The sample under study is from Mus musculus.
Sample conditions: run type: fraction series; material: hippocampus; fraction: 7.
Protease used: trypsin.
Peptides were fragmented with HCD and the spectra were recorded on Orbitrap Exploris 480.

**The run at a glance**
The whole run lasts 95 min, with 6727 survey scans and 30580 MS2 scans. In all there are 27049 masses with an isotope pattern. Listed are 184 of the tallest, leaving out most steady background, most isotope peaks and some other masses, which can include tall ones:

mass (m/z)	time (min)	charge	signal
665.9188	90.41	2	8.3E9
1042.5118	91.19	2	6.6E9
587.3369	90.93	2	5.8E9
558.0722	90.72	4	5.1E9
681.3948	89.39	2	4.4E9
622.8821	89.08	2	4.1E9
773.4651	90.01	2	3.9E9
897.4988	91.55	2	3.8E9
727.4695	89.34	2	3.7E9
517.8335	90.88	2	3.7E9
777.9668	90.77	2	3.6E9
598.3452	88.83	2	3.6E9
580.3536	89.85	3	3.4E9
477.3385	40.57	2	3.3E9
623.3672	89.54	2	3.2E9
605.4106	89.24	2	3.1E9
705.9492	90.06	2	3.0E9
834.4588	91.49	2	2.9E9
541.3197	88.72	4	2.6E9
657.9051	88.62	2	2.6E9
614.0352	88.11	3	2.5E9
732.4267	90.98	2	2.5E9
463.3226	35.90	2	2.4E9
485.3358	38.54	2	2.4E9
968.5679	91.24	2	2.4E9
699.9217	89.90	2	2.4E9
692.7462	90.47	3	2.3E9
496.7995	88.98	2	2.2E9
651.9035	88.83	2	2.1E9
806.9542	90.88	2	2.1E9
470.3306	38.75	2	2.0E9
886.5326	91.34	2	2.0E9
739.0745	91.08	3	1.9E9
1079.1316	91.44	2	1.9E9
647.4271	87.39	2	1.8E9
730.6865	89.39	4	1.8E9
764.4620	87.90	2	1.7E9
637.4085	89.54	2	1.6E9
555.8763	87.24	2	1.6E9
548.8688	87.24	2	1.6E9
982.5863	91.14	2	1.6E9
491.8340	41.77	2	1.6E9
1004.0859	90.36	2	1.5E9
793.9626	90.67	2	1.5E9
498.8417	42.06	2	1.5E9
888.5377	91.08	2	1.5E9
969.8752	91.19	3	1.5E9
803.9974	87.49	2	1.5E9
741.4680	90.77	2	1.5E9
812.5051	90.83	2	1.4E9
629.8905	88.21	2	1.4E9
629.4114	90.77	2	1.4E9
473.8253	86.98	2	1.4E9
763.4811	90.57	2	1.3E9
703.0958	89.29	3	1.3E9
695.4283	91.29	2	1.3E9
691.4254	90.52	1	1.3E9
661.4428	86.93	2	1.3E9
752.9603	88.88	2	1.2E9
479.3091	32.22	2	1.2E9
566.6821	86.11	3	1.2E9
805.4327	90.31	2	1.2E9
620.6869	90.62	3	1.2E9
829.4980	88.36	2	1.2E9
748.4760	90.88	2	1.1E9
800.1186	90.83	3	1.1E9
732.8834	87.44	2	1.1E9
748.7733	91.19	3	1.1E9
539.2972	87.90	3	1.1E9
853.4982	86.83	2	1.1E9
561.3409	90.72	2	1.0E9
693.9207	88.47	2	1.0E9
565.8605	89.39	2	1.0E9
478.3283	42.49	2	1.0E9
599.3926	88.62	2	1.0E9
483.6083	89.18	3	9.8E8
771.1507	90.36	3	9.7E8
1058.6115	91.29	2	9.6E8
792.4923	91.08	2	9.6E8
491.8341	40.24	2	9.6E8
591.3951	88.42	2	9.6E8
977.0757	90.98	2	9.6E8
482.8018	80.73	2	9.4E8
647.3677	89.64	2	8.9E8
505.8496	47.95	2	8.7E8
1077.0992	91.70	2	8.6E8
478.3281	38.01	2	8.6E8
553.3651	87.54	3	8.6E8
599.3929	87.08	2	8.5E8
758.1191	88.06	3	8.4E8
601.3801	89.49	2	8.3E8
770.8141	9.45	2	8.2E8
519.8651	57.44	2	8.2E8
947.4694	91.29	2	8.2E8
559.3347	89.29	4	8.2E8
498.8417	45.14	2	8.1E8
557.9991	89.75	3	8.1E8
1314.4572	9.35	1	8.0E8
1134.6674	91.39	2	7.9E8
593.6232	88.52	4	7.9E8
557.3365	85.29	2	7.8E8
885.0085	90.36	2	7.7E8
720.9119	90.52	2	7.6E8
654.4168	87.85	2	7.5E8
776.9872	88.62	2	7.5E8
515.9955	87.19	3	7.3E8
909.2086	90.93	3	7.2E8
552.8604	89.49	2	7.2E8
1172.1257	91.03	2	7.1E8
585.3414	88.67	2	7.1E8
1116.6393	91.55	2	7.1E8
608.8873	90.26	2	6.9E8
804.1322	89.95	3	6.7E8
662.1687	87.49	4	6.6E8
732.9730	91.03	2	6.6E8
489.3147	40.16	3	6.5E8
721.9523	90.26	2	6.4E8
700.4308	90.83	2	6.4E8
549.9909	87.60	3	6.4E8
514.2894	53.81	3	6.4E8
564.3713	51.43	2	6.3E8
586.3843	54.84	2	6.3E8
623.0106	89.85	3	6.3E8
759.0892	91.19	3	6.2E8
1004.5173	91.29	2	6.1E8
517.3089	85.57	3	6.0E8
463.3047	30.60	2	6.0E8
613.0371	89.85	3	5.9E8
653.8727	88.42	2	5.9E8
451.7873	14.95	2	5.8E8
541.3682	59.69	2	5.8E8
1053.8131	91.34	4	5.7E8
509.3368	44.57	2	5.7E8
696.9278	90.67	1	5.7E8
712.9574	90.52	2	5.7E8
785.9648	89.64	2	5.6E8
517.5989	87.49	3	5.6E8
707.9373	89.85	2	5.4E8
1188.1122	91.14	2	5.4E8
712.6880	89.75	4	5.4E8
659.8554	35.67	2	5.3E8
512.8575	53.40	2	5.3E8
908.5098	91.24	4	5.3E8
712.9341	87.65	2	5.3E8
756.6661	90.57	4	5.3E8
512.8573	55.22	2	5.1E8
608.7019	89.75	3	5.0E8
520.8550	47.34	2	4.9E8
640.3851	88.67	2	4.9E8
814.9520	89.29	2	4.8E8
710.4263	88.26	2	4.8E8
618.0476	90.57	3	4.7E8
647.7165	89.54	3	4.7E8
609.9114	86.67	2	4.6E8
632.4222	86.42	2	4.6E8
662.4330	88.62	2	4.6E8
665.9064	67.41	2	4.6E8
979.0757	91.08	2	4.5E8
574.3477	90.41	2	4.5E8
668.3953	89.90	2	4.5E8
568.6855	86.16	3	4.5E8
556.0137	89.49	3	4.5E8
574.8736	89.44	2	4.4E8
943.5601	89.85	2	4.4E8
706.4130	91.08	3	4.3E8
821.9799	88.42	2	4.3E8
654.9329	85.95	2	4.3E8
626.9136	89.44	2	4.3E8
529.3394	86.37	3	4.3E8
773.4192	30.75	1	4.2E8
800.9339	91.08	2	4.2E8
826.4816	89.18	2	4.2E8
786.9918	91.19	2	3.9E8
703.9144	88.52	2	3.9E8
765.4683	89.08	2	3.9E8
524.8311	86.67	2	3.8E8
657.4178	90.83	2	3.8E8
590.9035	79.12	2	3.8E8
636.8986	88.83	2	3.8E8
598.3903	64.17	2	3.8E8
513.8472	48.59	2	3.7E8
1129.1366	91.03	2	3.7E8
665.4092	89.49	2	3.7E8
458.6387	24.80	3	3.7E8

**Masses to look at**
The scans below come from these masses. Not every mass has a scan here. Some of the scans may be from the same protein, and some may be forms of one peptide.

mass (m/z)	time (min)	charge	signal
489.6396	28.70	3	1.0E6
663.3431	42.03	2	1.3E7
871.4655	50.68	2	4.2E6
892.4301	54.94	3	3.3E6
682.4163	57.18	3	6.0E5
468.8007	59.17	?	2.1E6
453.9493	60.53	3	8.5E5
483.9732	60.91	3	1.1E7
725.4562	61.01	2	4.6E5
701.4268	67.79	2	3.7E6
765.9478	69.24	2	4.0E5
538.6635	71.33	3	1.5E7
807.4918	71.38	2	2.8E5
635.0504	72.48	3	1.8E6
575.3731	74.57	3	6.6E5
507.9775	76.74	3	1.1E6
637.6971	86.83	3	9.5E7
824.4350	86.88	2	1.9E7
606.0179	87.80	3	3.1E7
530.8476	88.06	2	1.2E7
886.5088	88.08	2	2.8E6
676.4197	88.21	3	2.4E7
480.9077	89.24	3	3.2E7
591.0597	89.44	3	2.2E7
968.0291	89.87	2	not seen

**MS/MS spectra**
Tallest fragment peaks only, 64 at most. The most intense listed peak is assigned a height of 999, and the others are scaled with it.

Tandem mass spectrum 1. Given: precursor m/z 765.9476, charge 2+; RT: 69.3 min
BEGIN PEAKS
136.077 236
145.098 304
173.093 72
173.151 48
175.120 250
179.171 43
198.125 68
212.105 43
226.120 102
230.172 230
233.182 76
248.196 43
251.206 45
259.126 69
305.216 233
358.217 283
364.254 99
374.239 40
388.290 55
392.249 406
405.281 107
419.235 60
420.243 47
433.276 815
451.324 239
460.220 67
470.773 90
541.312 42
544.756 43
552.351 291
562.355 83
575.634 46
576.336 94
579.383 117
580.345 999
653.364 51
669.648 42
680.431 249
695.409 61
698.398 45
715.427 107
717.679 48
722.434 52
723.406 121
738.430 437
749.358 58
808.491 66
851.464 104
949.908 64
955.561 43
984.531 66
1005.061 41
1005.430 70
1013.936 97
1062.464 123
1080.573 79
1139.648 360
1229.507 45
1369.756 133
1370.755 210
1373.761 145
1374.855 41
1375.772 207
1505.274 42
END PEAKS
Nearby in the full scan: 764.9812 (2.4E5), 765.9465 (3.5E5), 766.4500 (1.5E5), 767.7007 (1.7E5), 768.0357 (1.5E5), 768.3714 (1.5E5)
Fragment annotation: 451.324 -> y1 | 579.383 -> y2 | 680.431 -> y3 | 808.491 -> y4 | 955.561 -> y5 | 1139.648 -> y7 | 392.249 -> b1 | 576.336 -> b3 | 723.406 -> b4 | 851.464 -> b5 | 1080.573 -> b7 | 562.355 -> y2-NH3 | 364.254 -> a1 | 695.409 -> a4 | 460.220 -> internal PSFQ | 305.216 -> whole tag
Best match: (+304.21)-SPSFQTQK(+304.21)
Est. probability: 99%
From: WAS/WASL-interacting protein family member 3 (Wipf3, P0C7L0)

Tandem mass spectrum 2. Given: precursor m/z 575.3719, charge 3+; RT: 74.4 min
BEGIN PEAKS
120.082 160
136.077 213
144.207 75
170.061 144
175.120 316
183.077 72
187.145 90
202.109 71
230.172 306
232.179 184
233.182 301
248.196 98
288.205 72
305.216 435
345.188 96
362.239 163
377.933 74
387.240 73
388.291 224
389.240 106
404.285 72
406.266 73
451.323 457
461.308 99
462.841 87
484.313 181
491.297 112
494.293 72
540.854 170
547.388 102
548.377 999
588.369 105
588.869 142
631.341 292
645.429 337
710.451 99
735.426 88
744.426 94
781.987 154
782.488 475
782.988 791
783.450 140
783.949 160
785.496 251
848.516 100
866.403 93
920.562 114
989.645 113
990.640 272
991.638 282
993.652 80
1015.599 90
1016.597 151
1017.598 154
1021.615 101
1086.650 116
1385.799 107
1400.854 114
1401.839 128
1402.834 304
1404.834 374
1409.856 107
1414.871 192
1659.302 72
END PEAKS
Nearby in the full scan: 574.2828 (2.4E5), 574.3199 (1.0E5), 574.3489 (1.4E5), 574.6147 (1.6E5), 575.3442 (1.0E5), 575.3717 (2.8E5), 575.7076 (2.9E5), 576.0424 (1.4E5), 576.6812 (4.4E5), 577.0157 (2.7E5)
Fragment annotation: 451.323 -> y1 | 548.377 -> y2 | 547.388 -> y4++ | 362.239 -> b1 | 631.341 -> b4 | 744.426 -> b5 | 588.869 -> b6++ | 305.216 -> whole tag
Best match: (+304.21)-GPGDLK(+304.21)PK(+304.21)
Est. probability: 80%
From: Protein Daple (Ccdc88c, Q6VGS5), if the peptide is right

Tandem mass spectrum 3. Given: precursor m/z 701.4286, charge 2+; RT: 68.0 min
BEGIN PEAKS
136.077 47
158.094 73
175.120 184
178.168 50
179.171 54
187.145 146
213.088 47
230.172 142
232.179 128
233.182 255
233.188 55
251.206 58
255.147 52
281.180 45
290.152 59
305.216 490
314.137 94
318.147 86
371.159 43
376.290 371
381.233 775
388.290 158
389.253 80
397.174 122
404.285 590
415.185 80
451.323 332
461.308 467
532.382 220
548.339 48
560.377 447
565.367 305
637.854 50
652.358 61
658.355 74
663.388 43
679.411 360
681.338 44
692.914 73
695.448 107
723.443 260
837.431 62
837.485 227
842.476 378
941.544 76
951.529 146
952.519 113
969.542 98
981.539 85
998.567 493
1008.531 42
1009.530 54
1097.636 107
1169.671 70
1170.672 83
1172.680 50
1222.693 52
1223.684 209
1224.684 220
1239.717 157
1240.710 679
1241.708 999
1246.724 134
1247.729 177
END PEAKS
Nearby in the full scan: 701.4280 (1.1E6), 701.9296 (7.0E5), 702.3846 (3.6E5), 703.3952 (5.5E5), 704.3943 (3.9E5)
Fragment annotation: 451.323 -> y1 | 565.367 -> y2 | 679.411 -> y3 | 842.476 -> y4 | 941.544 -> y5 | 998.567 -> y6 | 404.285 -> b1 | 461.308 -> b2 | 560.377 -> b3 | 723.443 -> b4 | 837.485 -> b5 | 951.529 -> b6 | 548.339 -> y2-NH3 | 981.539 -> y6-NH3 | 376.290 -> a1 | 532.382 -> a3 | 695.448 -> a4 | 692.914 -> precursor-NH3++ | 136.077 -> Y immonium | 305.216 -> whole tag
Best match: (+304.21)-VGVYNNK(+304.21)
Est. probability: 99%
From: Contactin-3 (Cntn3, Q07409) (or a close relative)

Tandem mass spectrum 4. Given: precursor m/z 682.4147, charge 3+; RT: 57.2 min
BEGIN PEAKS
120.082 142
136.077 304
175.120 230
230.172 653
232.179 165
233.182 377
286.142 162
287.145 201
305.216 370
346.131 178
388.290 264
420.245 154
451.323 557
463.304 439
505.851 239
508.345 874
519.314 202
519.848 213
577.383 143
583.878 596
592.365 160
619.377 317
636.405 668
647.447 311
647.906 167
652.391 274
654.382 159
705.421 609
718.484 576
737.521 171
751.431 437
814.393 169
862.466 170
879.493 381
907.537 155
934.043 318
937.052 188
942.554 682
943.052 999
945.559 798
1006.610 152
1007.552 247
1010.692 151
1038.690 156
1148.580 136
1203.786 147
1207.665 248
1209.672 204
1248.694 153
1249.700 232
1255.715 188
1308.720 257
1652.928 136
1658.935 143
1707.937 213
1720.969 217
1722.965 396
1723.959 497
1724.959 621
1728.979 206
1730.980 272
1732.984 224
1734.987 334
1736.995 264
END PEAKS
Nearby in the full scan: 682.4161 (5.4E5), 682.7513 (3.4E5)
Fragment annotation: 451.323 -> y1 | 508.345 -> y2 | 636.405 -> y3 | 751.431 -> y4 | 879.493 -> y5 | 1007.552 -> y6 | 1207.665 -> y8 | 1308.720 -> y9 | 737.521 -> b1 | 463.304 -> b3++ | 1038.690 -> b4 | 519.848 -> b4++ | 583.878 -> b5++ | 647.906 -> b6++ | 705.421 -> b7++ | 619.377 -> y3-NH3 | 862.466 -> y5-NH3 | 1010.692 -> a4 | 305.216 -> whole tag
Best match: (+304.21)-K(+304.21)TSLQQDQGK(+304.21)
Est. probability: 99%
From: E3 ubiquitin-protein ligase MYCBP2 (Mycbp2, Q7TPH6)

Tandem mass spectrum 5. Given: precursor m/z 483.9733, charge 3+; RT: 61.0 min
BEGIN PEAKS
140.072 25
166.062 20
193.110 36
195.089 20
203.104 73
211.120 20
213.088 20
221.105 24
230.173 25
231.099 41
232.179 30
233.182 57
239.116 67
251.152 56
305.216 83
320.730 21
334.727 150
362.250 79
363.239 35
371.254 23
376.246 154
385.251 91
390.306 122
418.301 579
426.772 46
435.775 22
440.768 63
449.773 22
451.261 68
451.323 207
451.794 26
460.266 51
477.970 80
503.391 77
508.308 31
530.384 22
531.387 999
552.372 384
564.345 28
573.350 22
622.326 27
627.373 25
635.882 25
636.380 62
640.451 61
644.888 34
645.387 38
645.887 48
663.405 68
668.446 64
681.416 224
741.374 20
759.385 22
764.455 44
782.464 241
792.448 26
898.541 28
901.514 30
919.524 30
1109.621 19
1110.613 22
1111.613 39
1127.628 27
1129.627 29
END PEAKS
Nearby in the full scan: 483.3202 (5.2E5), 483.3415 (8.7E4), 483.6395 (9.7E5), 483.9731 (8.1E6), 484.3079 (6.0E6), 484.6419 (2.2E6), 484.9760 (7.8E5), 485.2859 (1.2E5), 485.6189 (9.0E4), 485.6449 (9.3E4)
Fragment annotation: 451.323 -> y1 | 552.372 -> y2 | 681.416 -> y3 | 782.464 -> y4 | 919.524 -> y5 | 460.266 -> y5++ | 418.301 -> b1 | 531.387 -> b2 | 668.446 -> b3 | 334.727 -> b3++ | 385.251 -> b4++ | 898.541 -> b5 | 449.773 -> b5++ | 663.405 -> y3-H2O | 764.455 -> y4-H2O | 901.514 -> y5-H2O | 451.261 -> y5-H2O++ | 376.246 -> b4-H2O++ | 440.768 -> b5-H2O++ | 390.306 -> a1 | 503.391 -> a2 | 640.451 -> a3 | 477.970 -> precursor-H2O+++ | 203.104 -> internal TE-CO | 211.120 -> internal HT-CO | 213.088 -> internal TE-H2O | 221.105 -> internal HT-H2O | 231.099 -> internal TE | 239.116 -> internal HT | 251.152 -> internal LH | 305.216 -> whole tag
Best match: (+304.21)-LLHTETK(+304.21)
Est. probability: 99%
From: Disks large-associated protein 2 (Dlgap2, Q8BJ42)

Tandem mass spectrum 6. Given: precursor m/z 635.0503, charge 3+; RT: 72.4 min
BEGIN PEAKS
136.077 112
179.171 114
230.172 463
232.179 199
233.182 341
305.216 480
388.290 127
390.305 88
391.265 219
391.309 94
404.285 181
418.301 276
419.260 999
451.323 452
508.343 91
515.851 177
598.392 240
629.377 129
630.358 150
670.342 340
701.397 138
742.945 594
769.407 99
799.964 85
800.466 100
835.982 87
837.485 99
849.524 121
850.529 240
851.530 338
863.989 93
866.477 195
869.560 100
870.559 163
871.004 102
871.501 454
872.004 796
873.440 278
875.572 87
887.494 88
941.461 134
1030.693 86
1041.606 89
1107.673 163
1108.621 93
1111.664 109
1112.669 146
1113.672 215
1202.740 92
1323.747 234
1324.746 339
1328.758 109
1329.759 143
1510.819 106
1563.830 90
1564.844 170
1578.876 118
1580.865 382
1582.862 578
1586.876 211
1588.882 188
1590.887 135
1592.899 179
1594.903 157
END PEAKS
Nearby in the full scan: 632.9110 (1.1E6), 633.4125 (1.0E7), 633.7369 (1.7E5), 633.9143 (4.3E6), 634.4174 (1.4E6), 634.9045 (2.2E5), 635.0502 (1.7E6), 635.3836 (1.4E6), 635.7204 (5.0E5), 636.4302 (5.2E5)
Fragment annotation: 451.323 -> y1 | 598.392 -> y2 | 1030.693 -> y3 | 515.851 -> y3++ | 1202.740 -> y5 | 742.945 -> y8++ | 419.260 -> b1 | 630.358 -> b3 | 701.397 -> b4 | 873.440 -> b6 | 391.265 -> a1 | 629.377 -> precursor-NH3+++ | 887.494 -> internal PNAGDK(+304.21) | 305.216 -> whole tag
Best match: (+304.21)-NPNAGDK(+304.21)FK(+304.21)
Est. probability: 99%
From: DnaJ homolog subfamily A member 2 (Dnaja2, Q9QYJ0)

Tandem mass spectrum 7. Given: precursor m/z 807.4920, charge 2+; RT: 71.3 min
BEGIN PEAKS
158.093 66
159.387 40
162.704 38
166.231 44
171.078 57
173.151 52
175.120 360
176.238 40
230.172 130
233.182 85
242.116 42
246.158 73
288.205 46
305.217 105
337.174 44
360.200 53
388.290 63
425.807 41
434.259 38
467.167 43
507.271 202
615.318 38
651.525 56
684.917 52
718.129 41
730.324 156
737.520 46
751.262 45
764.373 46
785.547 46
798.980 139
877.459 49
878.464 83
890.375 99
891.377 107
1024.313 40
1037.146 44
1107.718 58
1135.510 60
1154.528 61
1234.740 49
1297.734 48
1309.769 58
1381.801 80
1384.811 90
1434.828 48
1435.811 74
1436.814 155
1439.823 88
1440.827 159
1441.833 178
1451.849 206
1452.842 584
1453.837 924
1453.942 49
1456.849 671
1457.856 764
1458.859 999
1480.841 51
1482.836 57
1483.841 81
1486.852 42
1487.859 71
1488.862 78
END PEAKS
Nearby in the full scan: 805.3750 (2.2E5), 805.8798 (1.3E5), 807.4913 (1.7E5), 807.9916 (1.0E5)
Fragment annotation: 175.120 -> y1 | 246.158 -> y2 | 360.200 -> y3 | 507.271 -> y4 | 764.373 -> y6 | 877.459 -> y7 | 737.520 -> b1 | 1107.718 -> b4 | 684.917 -> b6++ | 158.093 -> y1-NH3 | 798.980 -> precursor-NH3++ | 305.217 -> whole tag
Best match: (+304.21)-K(+304.21)LQEFNAR
Est. probability: 90%
From: Calcium/calmodulin-dependent protein kinase type IV (Camk4, P08414)

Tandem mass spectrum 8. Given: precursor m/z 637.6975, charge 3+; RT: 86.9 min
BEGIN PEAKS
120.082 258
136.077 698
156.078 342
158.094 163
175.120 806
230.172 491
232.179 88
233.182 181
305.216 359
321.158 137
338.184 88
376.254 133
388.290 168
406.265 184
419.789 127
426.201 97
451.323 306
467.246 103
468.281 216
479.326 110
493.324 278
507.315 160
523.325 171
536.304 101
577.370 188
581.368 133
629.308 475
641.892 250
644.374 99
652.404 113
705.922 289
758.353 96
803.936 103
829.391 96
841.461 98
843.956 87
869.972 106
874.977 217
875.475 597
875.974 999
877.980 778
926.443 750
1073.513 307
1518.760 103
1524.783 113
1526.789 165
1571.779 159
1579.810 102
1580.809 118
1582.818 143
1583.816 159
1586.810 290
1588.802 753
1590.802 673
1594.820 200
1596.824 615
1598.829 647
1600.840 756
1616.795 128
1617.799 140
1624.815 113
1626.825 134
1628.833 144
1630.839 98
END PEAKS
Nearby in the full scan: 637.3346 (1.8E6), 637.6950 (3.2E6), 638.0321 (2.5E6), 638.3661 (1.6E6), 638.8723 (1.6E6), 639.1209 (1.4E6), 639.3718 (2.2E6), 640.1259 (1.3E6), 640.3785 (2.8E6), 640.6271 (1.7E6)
Fragment annotation: 175.120 -> y1 | 338.184 -> y2 | 629.308 -> y4 | 758.353 -> y5 | 829.391 -> y6 | 926.443 -> y7 | 1073.513 -> y8 | 406.265 -> b1 | 419.789 -> b2++ | 493.324 -> b3++ | 577.370 -> b5++ | 641.892 -> b6++ | 705.922 -> b7++ | 158.094 -> y1-NH3 | 321.158 -> y2-NH3 | 426.201 -> internal PAEQ | 120.082 -> F immonium | 136.077 -> Y immonium | 305.216 -> whole tag
Best match: (+304.21)-TK(+304.21)FPAEQYYR
Est. probability: 99%
From: Translin (Tsn, Q62348)

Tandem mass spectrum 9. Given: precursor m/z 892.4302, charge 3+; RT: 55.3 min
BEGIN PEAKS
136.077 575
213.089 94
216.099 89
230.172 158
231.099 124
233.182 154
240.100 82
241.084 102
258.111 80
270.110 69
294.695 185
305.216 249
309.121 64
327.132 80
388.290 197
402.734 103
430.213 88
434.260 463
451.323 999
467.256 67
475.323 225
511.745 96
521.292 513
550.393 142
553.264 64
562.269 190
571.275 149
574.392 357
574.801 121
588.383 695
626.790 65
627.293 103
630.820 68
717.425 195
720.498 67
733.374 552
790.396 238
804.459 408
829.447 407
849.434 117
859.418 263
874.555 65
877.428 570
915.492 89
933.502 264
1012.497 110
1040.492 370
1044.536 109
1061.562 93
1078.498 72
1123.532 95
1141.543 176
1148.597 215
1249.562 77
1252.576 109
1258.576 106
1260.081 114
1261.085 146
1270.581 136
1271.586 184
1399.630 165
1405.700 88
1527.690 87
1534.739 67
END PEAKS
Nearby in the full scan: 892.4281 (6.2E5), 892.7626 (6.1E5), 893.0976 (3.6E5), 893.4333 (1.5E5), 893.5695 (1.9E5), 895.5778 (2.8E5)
Fragment annotation: 451.323 -> y1 | 588.383 -> y2 | 294.695 -> y2++ | 717.425 -> y3 | 804.459 -> y4 | 402.734 -> y4++ | 933.502 -> y5 | 467.256 -> y5++ | 1061.562 -> y6 | 1148.597 -> y7 | 574.801 -> y7++ | 1405.700 -> y9 | 1534.739 -> y10 | 434.260 -> b1 | 521.292 -> b2 | 733.374 -> b4 | 790.396 -> b5 | 877.428 -> b6 | 1040.492 -> b7 | 1141.543 -> b8 | 1270.581 -> b9 | 1399.630 -> b10 | 1527.690 -> b11 | 915.492 -> y5-H2O | 1044.536 -> y6-NH3 | 859.418 -> b6-H2O | 1123.532 -> b8-H2O | 1252.576 -> b9-H2O | 849.434 -> a6 | 1012.497 -> a7 | 213.089 -> internal PD | 216.099 -> internal QS | 231.099 -> internal TE | 240.100 -> internal EQ-H2O | 258.111 -> internal EQ | 270.110 -> internal PDG | 136.077 -> Y immonium | 305.216 -> whole tag | 1271.586 -> b9 13C
Best match: (+304.21)-ESPDGSYTEEQSQESEHK(+304.21)
Est. probability: 99%
From: Formin-binding protein 1 (Fnbp1, Q80TY0)

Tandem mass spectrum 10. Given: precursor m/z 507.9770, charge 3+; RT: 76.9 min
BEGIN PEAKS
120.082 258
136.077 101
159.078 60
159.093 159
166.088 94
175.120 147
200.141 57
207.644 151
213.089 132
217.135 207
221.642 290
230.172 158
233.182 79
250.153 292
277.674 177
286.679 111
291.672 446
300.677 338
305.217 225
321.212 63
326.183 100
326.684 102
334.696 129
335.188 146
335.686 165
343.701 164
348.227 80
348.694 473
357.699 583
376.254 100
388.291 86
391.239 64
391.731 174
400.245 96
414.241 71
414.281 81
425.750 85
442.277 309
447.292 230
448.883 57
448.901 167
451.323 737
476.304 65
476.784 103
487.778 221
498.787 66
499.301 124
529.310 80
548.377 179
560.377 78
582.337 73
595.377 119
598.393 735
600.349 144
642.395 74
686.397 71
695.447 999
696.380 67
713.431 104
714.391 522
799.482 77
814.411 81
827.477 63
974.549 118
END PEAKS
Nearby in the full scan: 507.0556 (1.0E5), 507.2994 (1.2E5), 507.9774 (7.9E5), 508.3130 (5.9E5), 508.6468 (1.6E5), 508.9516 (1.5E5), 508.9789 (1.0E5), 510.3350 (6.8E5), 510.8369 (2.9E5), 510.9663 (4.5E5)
Fragment annotation: 451.323 -> y1 | 548.377 -> y2 | 695.447 -> y3 | 348.227 -> y3++ | 442.277 -> b1 | 221.642 -> b1++ | 827.477 -> b5 | 414.241 -> b5++ | 974.549 -> b6 | 487.778 -> b6++ | 414.281 -> a1 | 799.482 -> a5 | 120.082 -> F immonium | 305.217 -> whole tag
Best match: (+304.21)-HNTAVFPK(+304.21)
Est. probability: 85%
From: Predicted gene 8113 (Gm8113, E0CXS8)

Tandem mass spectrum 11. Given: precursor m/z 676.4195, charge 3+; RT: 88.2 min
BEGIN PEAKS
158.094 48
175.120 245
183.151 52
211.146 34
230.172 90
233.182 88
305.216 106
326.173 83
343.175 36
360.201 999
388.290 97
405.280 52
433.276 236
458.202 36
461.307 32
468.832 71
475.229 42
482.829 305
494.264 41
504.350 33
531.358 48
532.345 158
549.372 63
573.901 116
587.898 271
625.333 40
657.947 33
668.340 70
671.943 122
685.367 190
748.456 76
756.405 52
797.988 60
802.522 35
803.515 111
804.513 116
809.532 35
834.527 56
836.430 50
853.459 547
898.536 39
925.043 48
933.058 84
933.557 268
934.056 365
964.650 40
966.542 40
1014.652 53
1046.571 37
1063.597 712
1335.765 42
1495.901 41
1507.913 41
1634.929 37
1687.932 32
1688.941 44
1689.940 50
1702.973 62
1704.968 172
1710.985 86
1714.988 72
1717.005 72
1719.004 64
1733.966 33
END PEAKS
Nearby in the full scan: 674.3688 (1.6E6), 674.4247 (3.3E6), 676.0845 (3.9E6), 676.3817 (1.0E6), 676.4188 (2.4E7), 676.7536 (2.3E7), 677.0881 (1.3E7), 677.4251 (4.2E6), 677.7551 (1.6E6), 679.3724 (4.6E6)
Fragment annotation: 175.120 -> y1 | 360.201 -> y3 | 475.229 -> y4 | 685.367 -> y6 | 756.405 -> y7 | 853.459 -> y8 | 966.542 -> y9 | 1063.597 -> y10 | 1495.901 -> y11 | 748.456 -> y11++ | 797.988 -> y12++ | 433.276 -> b1 | 532.345 -> b2 | 964.650 -> b3 | 482.829 -> b3++ | 531.358 -> b4++ | 587.898 -> b5++ | 671.943 -> b7++ | 834.527 -> b10++ | 158.094 -> y1-NH3 | 343.175 -> y3-NH3 | 458.202 -> y4-NH3 | 668.340 -> y6-NH3 | 836.430 -> y8-NH3 | 1046.571 -> y10-NH3 | 405.280 -> a1 | 504.350 -> a2 | 183.151 -> internal PL-CO | 211.146 -> internal PL | 326.173 -> internal PLD | 494.264 -> internal PAPLD | 305.216 -> whole tag
Best match: (+304.21)-QVK(+304.21)PLPAPLDGQR
Est. probability: 99%
From: U4/U6 small nuclear ribonucleoprotein Prp31 (Prpf31, Q8CCF0)

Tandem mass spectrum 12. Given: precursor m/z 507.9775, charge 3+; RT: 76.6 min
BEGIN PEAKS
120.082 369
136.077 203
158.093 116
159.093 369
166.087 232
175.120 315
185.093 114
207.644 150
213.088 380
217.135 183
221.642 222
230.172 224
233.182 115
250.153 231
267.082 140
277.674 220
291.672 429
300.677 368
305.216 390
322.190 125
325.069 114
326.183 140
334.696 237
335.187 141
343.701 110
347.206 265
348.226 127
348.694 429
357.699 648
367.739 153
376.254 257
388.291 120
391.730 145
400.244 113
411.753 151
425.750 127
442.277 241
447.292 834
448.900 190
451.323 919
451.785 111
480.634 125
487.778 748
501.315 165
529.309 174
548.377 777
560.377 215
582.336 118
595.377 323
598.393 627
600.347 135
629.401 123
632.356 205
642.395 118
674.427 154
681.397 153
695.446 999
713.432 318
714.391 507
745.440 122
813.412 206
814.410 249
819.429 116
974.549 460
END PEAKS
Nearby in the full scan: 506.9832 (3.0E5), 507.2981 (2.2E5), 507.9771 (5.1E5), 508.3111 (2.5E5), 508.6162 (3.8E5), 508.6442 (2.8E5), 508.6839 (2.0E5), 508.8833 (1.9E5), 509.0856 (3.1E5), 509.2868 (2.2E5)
The same precursor as scan 10 and at about the same time. The peaks in common include that scan's b1, b1++, b6, b6++, y1, y2, y3 and y3++.
Fragment annotation: 451.323 -> y1 | 548.377 -> y2 | 695.446 -> y3 | 348.226 -> y3++ | 442.277 -> b1 | 221.642 -> b1++ | 974.549 -> b6 | 487.778 -> b6++ | 120.082 -> F immonium | 305.216 -> whole tag
Best match: (+304.21)-HNTAVFPK(+304.21)
Est. probability: 85%
From: Predicted gene 8113 (Gm8113, E0CXS8)

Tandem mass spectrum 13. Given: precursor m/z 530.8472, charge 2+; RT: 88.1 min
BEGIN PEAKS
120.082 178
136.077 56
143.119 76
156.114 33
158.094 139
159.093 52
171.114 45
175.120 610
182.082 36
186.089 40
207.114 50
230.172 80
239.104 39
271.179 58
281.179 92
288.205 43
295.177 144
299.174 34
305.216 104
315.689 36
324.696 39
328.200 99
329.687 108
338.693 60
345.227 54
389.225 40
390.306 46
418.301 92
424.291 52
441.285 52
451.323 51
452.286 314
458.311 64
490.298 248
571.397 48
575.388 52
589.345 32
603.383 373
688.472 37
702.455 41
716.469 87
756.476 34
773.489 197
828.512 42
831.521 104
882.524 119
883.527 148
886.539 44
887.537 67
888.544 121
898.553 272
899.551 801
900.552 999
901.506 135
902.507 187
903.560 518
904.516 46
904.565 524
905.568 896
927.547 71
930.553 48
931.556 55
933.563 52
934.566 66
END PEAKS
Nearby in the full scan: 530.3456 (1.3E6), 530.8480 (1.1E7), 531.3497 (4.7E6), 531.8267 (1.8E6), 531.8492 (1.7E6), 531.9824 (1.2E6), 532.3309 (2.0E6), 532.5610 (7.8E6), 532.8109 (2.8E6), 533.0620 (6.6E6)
Fragment annotation: 175.120 -> y1 | 288.205 -> y2 | 345.227 -> y3 | 458.311 -> y4 | 571.397 -> y5 | 490.298 -> b2 | 603.383 -> b3 | 716.469 -> b4 | 773.489 -> b5 | 158.094 -> y1-NH3 | 271.179 -> y2-NH3 | 328.200 -> y3-NH3 | 441.285 -> y4-NH3 | 575.388 -> a3 | 688.472 -> a4 | 305.216 -> whole tag
Best match: (+304.21)-GQLLGLR
Est. probability: 90%
Other candidates: (+304.21)-GQILGIR (confidence 10%)
From: C-Jun-amino-terminal kinase-interacting protein 3 (Mapk8ip3, Q9ESN9) (or a close relative)

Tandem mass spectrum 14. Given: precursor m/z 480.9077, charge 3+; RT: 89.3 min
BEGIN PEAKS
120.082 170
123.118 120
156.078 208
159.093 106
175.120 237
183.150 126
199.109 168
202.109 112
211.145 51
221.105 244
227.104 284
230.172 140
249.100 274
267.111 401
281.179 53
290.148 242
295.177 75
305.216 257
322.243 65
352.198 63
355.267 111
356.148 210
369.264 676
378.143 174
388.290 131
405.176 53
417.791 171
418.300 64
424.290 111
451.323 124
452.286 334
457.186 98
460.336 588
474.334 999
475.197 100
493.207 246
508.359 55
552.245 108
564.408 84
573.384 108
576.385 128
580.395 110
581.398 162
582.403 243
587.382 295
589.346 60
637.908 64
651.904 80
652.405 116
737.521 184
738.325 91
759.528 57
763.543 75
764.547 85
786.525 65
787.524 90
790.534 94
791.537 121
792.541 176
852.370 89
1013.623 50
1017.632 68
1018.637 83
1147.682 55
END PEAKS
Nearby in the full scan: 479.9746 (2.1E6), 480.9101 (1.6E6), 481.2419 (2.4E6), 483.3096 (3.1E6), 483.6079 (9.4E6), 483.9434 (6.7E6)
Fragment annotation: 175.120 -> y1 | 290.148 -> y2 | 405.176 -> y3 | 552.245 -> y4 | 738.325 -> y5 | 852.370 -> y6 | 452.286 -> b1 | 589.346 -> b2 | 295.177 -> b2++ | 352.198 -> b3++ | 424.290 -> a1 | 120.082 -> F immonium | 159.093 -> W immonium | 305.216 -> whole tag
Best match: (+304.21)-FHNWFDDR
Est. probability: 99%
From: Dolichyl-diphosphooligosaccharide--protein glycosyltransferase subunit STT3A (Stt3a, P46978)

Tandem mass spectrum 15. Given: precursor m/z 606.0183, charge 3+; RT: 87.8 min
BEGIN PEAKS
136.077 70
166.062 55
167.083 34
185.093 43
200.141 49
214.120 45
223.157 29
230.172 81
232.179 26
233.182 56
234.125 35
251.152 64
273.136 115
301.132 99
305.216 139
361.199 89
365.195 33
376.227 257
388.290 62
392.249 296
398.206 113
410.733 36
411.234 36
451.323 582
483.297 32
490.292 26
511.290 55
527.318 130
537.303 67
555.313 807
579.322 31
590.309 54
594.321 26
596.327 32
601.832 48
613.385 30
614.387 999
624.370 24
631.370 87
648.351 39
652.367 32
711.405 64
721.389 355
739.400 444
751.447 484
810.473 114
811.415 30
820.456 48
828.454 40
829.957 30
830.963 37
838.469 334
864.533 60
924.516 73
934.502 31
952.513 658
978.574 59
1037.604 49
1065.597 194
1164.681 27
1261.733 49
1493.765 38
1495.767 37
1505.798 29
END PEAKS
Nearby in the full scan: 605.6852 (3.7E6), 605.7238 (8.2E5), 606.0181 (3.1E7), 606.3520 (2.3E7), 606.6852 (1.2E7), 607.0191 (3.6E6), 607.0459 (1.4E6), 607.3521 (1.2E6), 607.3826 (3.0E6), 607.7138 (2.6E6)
Fragment annotation: 451.323 -> y1 | 614.387 -> y2 | 751.447 -> y3 | 376.227 -> y3++ | 864.533 -> y4 | 978.574 -> y5 | 1164.681 -> y7 | 1261.733 -> y8 | 631.370 -> y8++ | 392.249 -> b1 | 555.313 -> b2 | 652.367 -> b3 | 739.400 -> b4 | 838.469 -> b5 | 952.513 -> b6 | 1065.597 -> b7 | 601.832 -> b8++ | 537.303 -> b2-H2O | 721.389 -> b4-H2O | 820.456 -> b5-H2O | 934.502 -> b6-H2O | 527.318 -> a2 | 624.370 -> a3 | 711.405 -> a4 | 810.473 -> a5 | 924.516 -> a6 | 1037.604 -> a7 | 167.083 -> internal PS-H2O | 185.093 -> internal PS | 214.120 -> internal VN | 223.157 -> internal IH-CO | 251.152 -> internal IH | 273.136 -> internal HY-CO | 301.132 -> internal HY | 365.195 -> internal NIH | 398.206 -> internal PSVN | 511.290 -> internal PSVNI | 648.351 -> internal PSVNIH | 136.077 -> Y immonium | 305.216 -> whole tag
Best match: (+304.21)-SYPSVNIHYK(+304.21)
Est. probability: 99%
From: C-Jun-amino-terminal kinase-interacting protein 3 (Mapk8ip3, Q9ESN9)

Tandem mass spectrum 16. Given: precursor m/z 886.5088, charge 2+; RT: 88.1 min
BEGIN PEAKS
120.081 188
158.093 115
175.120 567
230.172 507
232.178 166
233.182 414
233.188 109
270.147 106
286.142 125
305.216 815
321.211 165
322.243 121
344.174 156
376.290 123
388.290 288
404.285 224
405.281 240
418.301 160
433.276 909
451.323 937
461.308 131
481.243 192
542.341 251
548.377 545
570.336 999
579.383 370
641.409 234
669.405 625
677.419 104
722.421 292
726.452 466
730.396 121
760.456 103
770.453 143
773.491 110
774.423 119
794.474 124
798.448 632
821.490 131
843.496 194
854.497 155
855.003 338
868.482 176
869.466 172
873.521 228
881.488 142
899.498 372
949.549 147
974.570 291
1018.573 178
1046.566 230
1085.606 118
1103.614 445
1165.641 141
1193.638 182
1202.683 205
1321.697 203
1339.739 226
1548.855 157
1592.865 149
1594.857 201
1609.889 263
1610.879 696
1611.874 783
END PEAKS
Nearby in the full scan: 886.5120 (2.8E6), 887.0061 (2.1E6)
Fragment annotation: 451.323 -> y1 | 579.383 -> y2 | 726.452 -> y3 | 873.521 -> y4 | 974.570 -> y5 | 1103.614 -> y6 | 1202.683 -> y7 | 1339.739 -> y8 | 433.276 -> b1 | 570.336 -> b2 | 669.405 -> b3 | 798.448 -> b4 | 899.498 -> b5 | 1046.566 -> b6 | 1193.638 -> b7 | 1321.697 -> b8 | 1085.606 -> y6-H2O | 881.488 -> b5-H2O | 405.281 -> a1 | 542.341 -> a2 | 641.409 -> a3 | 770.453 -> a4 | 1018.573 -> a6 | 1165.641 -> a7 | 120.081 -> F immonium | 305.216 -> whole tag
Best match: (+304.21)-QHVETFFQK(+304.21)
Est. probability: 99%
From: Kv channel-interacting protein 4 (Kcnip4, Q6PHZ8)

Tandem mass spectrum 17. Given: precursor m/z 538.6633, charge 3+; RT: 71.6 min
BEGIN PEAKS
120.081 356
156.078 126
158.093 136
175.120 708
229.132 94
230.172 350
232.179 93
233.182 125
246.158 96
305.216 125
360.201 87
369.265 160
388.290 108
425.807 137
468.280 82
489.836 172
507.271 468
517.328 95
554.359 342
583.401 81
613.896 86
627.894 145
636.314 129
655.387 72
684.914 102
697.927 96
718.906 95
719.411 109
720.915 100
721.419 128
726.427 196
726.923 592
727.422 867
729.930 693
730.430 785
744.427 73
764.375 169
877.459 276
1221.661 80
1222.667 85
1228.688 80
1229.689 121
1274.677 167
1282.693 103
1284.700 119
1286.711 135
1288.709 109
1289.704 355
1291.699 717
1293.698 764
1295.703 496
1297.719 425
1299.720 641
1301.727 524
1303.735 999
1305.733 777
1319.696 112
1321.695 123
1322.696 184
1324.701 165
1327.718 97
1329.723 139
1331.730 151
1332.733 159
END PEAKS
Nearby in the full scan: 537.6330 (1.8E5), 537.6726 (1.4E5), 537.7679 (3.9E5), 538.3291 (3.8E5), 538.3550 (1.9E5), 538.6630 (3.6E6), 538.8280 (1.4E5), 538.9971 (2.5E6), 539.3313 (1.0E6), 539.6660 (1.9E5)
Same neutral mass as scan 7, at another charge and at about the same time. The peaks in common include that scan's b6++, y1, y2, y3, y4, y6 and y7.
Fragment annotation: 175.120 -> y1 | 246.158 -> y2 | 360.201 -> y3 | 507.271 -> y4 | 636.314 -> y5 | 764.375 -> y6 | 877.459 -> y7 | 369.265 -> b1++ | 425.807 -> b2++ | 489.836 -> b3++ | 554.359 -> b4++ | 627.894 -> b5++ | 684.914 -> b6++ | 158.093 -> y1-NH3 | 229.132 -> y2-NH3 | 120.081 -> F immonium | 305.216 -> whole tag
Best match: (+304.21)-K(+304.21)LQEFNAR
Est. probability: 99%
From: Calcium/calmodulin-dependent protein kinase type IV (Camk4, P08414)

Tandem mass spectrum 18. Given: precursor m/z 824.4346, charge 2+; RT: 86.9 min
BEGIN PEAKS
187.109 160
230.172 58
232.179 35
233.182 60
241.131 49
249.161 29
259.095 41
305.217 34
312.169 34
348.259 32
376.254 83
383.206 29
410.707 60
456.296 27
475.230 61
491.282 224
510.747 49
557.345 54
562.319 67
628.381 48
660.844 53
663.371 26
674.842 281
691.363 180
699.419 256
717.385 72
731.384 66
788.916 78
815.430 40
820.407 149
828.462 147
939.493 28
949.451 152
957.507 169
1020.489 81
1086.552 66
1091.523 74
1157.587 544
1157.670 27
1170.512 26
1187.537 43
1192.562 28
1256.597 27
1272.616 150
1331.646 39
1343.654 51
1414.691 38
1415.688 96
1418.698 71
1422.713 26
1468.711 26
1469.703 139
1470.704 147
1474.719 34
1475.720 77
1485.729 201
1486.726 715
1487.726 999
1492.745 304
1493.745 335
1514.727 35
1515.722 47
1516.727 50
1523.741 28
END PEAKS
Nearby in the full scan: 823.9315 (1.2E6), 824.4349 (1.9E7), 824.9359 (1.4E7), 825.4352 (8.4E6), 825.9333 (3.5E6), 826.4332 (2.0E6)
Fragment annotation: 187.109 -> y2 | 456.296 -> y4 | 557.345 -> y5 | 628.381 -> y6 | 699.419 -> y7 | 828.462 -> y8 | 957.507 -> y9 | 1086.552 -> y10 | 1157.587 -> y11 | 1272.616 -> y12 | 376.254 -> b1 | 491.282 -> b2 | 562.319 -> b3 | 691.363 -> b4 | 820.407 -> b5 | 949.451 -> b6 | 1020.489 -> b7 | 1091.523 -> b8 | 674.842 -> b10++ | 731.384 -> b11++ | 939.493 -> y9-H2O | 1331.646 -> b10-NH3 | 348.259 -> a1 | 663.371 -> a4 | 815.430 -> precursor-H2O++ | 259.095 -> internal EE | 305.217 -> whole tag
Best match: (+304.21)-ADAEEEAATRIPA
Est. probability: 99%
From: Cytoplasmic dynein 1 intermediate chain 2 (Dync1i2, O88487)

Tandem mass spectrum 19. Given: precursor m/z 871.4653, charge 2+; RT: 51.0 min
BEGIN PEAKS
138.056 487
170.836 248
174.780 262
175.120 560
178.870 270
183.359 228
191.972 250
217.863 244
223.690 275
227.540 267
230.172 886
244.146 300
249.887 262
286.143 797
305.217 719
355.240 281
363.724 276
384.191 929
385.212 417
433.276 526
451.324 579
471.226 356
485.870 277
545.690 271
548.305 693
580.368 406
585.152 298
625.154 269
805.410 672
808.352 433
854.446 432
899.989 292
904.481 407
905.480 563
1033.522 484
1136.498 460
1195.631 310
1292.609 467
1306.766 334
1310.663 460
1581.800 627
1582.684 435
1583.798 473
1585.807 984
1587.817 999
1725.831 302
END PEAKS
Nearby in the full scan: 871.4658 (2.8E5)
Fragment annotation: 451.324 -> y1 | 580.368 -> y2 | 433.276 -> b1 | 548.305 -> b2 | 805.410 -> b4 | 904.481 -> b5 | 1033.522 -> b6 | 305.217 -> whole tag
Best match: (+304.21)-QDQEVEEEK(+304.21)
Est. probability: 99%
From: Tubulin-specific chaperone C (Tbcc, Q8VCN9)

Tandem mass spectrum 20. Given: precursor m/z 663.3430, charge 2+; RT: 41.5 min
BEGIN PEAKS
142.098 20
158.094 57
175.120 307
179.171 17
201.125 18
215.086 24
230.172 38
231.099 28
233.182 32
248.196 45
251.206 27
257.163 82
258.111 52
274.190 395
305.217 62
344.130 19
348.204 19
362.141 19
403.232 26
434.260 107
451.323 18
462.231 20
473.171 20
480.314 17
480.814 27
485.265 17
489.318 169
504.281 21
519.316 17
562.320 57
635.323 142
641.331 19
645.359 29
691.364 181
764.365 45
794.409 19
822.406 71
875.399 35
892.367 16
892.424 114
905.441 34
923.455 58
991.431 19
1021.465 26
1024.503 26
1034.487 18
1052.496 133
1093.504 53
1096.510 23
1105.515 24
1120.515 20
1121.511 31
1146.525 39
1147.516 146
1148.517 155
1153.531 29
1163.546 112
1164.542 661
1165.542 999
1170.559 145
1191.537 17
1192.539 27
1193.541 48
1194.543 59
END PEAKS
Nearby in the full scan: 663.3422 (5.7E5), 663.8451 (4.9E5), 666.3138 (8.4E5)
Fragment annotation: 175.120 -> y1 | 274.190 -> y2 | 403.232 -> y3 | 504.281 -> y4 | 635.323 -> y5 | 764.365 -> y6 | 892.424 -> y7 | 434.260 -> b1 | 562.320 -> b2 | 691.364 -> b3 | 822.406 -> b4 | 923.455 -> b5 | 1052.496 -> b6 | 158.094 -> y1-NH3 | 257.163 -> y2-NH3 | 875.399 -> y7-NH3 | 905.441 -> b5-H2O | 1034.487 -> b6-H2O | 794.409 -> a4 | 1024.503 -> a6 | 344.130 -> internal EMT-H2O | 362.141 -> internal EMT | 305.217 -> whole tag
Best match: (+304.21)-EQEMTEVR
Est. probability: 99%
From: Lamin-B2 (Lmnb2, P21619)

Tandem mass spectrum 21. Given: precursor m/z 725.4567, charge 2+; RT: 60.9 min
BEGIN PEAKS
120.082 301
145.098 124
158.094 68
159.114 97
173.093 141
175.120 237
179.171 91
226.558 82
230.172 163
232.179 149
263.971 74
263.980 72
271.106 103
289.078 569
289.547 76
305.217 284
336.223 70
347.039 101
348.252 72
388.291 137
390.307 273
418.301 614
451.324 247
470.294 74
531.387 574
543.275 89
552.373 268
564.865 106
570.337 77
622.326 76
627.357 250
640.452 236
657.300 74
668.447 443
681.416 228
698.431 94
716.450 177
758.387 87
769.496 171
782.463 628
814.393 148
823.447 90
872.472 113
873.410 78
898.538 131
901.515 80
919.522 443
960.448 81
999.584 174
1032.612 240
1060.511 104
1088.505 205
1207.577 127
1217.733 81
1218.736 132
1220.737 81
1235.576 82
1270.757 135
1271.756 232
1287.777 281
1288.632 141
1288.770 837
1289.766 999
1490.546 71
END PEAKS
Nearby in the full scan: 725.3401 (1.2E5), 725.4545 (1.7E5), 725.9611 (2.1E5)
Same neutral mass as scan 5, in a different charge state and at about the same time. The peaks in common include that scan's b2, b3, b5, y1, y2, y3, y4 and y5.
Fragment annotation: 451.324 -> y1 | 552.373 -> y2 | 681.416 -> y3 | 782.463 -> y4 | 919.522 -> y5 | 1032.612 -> y6 | 418.301 -> b1 | 531.387 -> b2 | 668.447 -> b3 | 769.496 -> b4 | 898.538 -> b5 | 999.584 -> b6 | 901.515 -> y5-H2O | 390.307 -> a1 | 640.452 -> a3 | 716.450 -> precursor-H2O++ | 305.217 -> whole tag
Best match: (+304.21)-LLHTETK(+304.21)
Est. probability: 99%
From: Disks large-associated protein 2 (Dlgap2, Q8BJ42)

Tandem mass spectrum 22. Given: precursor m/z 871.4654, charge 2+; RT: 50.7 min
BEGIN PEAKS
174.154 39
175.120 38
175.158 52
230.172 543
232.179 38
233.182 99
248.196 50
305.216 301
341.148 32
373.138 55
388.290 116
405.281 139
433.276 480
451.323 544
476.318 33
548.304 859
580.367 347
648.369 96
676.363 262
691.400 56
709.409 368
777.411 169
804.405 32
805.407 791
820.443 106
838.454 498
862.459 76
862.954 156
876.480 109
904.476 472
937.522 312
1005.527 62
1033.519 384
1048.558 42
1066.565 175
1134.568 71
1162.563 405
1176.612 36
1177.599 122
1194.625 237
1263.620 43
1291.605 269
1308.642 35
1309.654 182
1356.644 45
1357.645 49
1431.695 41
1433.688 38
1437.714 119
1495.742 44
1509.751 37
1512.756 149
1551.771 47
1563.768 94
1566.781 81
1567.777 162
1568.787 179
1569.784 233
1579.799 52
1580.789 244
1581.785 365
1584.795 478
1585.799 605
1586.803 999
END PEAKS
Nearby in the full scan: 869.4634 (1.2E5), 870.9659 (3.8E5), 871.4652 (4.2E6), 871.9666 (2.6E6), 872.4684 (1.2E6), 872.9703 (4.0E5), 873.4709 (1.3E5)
Same precursor as scan 19 and at about the same time. Shared peaks include scan 19's b1, b2, b4, b5, b6, y1 and y2.
Fragment annotation: 451.323 -> y1 | 580.367 -> y2 | 709.409 -> y3 | 838.454 -> y4 | 937.522 -> y5 | 1066.565 -> y6 | 1194.625 -> y7 | 1309.654 -> y8 | 433.276 -> b1 | 548.304 -> b2 | 676.363 -> b3 | 805.407 -> b4 | 904.476 -> b5 | 1033.519 -> b6 | 1162.563 -> b7 | 1291.605 -> b8 | 691.400 -> y3-H2O | 820.443 -> y4-H2O | 1048.558 -> y6-H2O | 1176.612 -> y7-H2O | 1177.599 -> y7-NH3 | 405.281 -> a1 | 648.369 -> a3 | 777.411 -> a4 | 876.480 -> a5 | 1005.527 -> a6 | 1134.568 -> a7 | 862.459 -> precursor-H2O++ | 862.954 -> precursor-NH3++ | 373.138 -> internal DQE | 305.216 -> whole tag
Best match: (+304.21)-QDQEVEEEK(+304.21)
Est. probability: 99%
From: Tubulin-specific chaperone C (Tbcc, Q8VCN9)

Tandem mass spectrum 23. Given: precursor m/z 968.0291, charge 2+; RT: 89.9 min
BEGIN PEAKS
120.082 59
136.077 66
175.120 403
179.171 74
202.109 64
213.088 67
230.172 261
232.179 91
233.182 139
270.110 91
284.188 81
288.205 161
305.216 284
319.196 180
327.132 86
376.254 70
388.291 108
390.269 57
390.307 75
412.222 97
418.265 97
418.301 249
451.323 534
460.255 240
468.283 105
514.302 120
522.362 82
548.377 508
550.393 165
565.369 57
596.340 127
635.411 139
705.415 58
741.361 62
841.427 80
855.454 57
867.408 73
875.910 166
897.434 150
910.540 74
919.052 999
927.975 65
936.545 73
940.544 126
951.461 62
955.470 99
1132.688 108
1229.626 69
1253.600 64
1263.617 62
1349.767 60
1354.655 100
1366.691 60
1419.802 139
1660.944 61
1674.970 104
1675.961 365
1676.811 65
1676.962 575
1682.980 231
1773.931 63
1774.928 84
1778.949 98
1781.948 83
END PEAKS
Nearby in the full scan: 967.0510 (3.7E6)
Fragment annotation: 451.323 -> y1 | 548.377 -> y2 | 468.283 -> b1 | 596.340 -> b2 | 841.427 -> b4 | 955.470 -> b5 | 136.077 -> Y immonium | 305.216 -> whole tag
Best match: (+304.21)-YQMNNISTMPK(+304.21)
Est. probability: 99%
From: Tight junction protein 1 (Tjp1, P39447)

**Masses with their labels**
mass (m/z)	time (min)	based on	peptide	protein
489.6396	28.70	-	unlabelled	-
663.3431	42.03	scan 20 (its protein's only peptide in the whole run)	(+304.21)-EQEMTEVR	Lmnb2 (rests on one peptide)
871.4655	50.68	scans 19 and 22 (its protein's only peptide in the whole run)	(+304.21)-QDQEVEEEK(+304.21)	Tbcc (rests on one peptide)
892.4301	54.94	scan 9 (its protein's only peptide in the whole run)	(+304.21)-ESPDGSYTEEQSQESEHK(+304.21)	Fnbp1 (rests on one peptide)
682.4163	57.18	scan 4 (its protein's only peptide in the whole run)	(+304.21)-K(+304.21)TSLQQDQGK(+304.21)	Mycbp2 (rests on one peptide)
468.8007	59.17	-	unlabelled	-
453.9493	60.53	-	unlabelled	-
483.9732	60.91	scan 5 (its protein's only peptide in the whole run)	(+304.21)-LLHTETK(+304.21)	Dlgap2 (rests on one peptide)
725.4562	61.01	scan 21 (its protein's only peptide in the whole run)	(+304.21)-LLHTETK(+304.21)	Dlgap2 (rests on one peptide)
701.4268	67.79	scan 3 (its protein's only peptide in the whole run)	(+304.21)-VGVYNNK(+304.21)	Cntn3 (or a close relative) (rests on one peptide)
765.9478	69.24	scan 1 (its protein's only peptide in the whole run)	(+304.21)-SPSFQTQK(+304.21)	Wipf3 (rests on one peptide)
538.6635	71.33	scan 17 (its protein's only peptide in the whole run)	(+304.21)-K(+304.21)LQEFNAR	Camk4 (rests on one peptide)
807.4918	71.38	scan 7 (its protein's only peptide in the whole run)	(+304.21)-K(+304.21)LQEFNAR	Camk4 (rests on one peptide)
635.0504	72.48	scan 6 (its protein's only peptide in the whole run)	(+304.21)-NPNAGDK(+304.21)FK(+304.21)	Dnaja2 (rests on one peptide)
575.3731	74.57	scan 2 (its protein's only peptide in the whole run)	(+304.21)-GPGDLK(+304.21)PK(+304.21) (uncertain)	Ccdc88c, if the peptide is right (rests on one peptide)
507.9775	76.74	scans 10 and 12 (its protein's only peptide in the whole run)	(+304.21)-HNTAVFPK(+304.21)	Predicted gene 8113 (E0CXS8) (rests on one peptide)
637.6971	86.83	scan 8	(+304.21)-TK(+304.21)FPAEQYYR	Tsn
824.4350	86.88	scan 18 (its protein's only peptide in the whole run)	(+304.21)-ADAEEEAATRIPA	Dync1i2 (rests on one peptide)
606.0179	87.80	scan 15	(+304.21)-SYPSVNIHYK(+304.21)	Mapk8ip3
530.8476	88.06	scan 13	(+304.21)-GQLLGLR	Mapk8ip3 (or a close relative)
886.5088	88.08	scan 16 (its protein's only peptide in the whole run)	(+304.21)-QHVETFFQK(+304.21)	Kcnip4 (rests on one peptide)
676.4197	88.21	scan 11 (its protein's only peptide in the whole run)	(+304.21)-QVK(+304.21)PLPAPLDGQR	Prpf31 (rests on one peptide)
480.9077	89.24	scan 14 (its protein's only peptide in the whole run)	(+304.21)-FHNWFDDR	Stt3a (rests on one peptide)
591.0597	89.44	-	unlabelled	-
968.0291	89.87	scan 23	(+304.21)-YQMNNISTMPK(+304.21)	Tjp1

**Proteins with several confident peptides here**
- Scans 13 and 15: 2 peptides of C-Jun-amino-terminal kinase-interacting protein 3 (Mapk8ip3, Q9ESN9). These scans cover residues 593-602 and 1181-1187 of its 1337 residues. 1 of the peptides could also come from a close relative.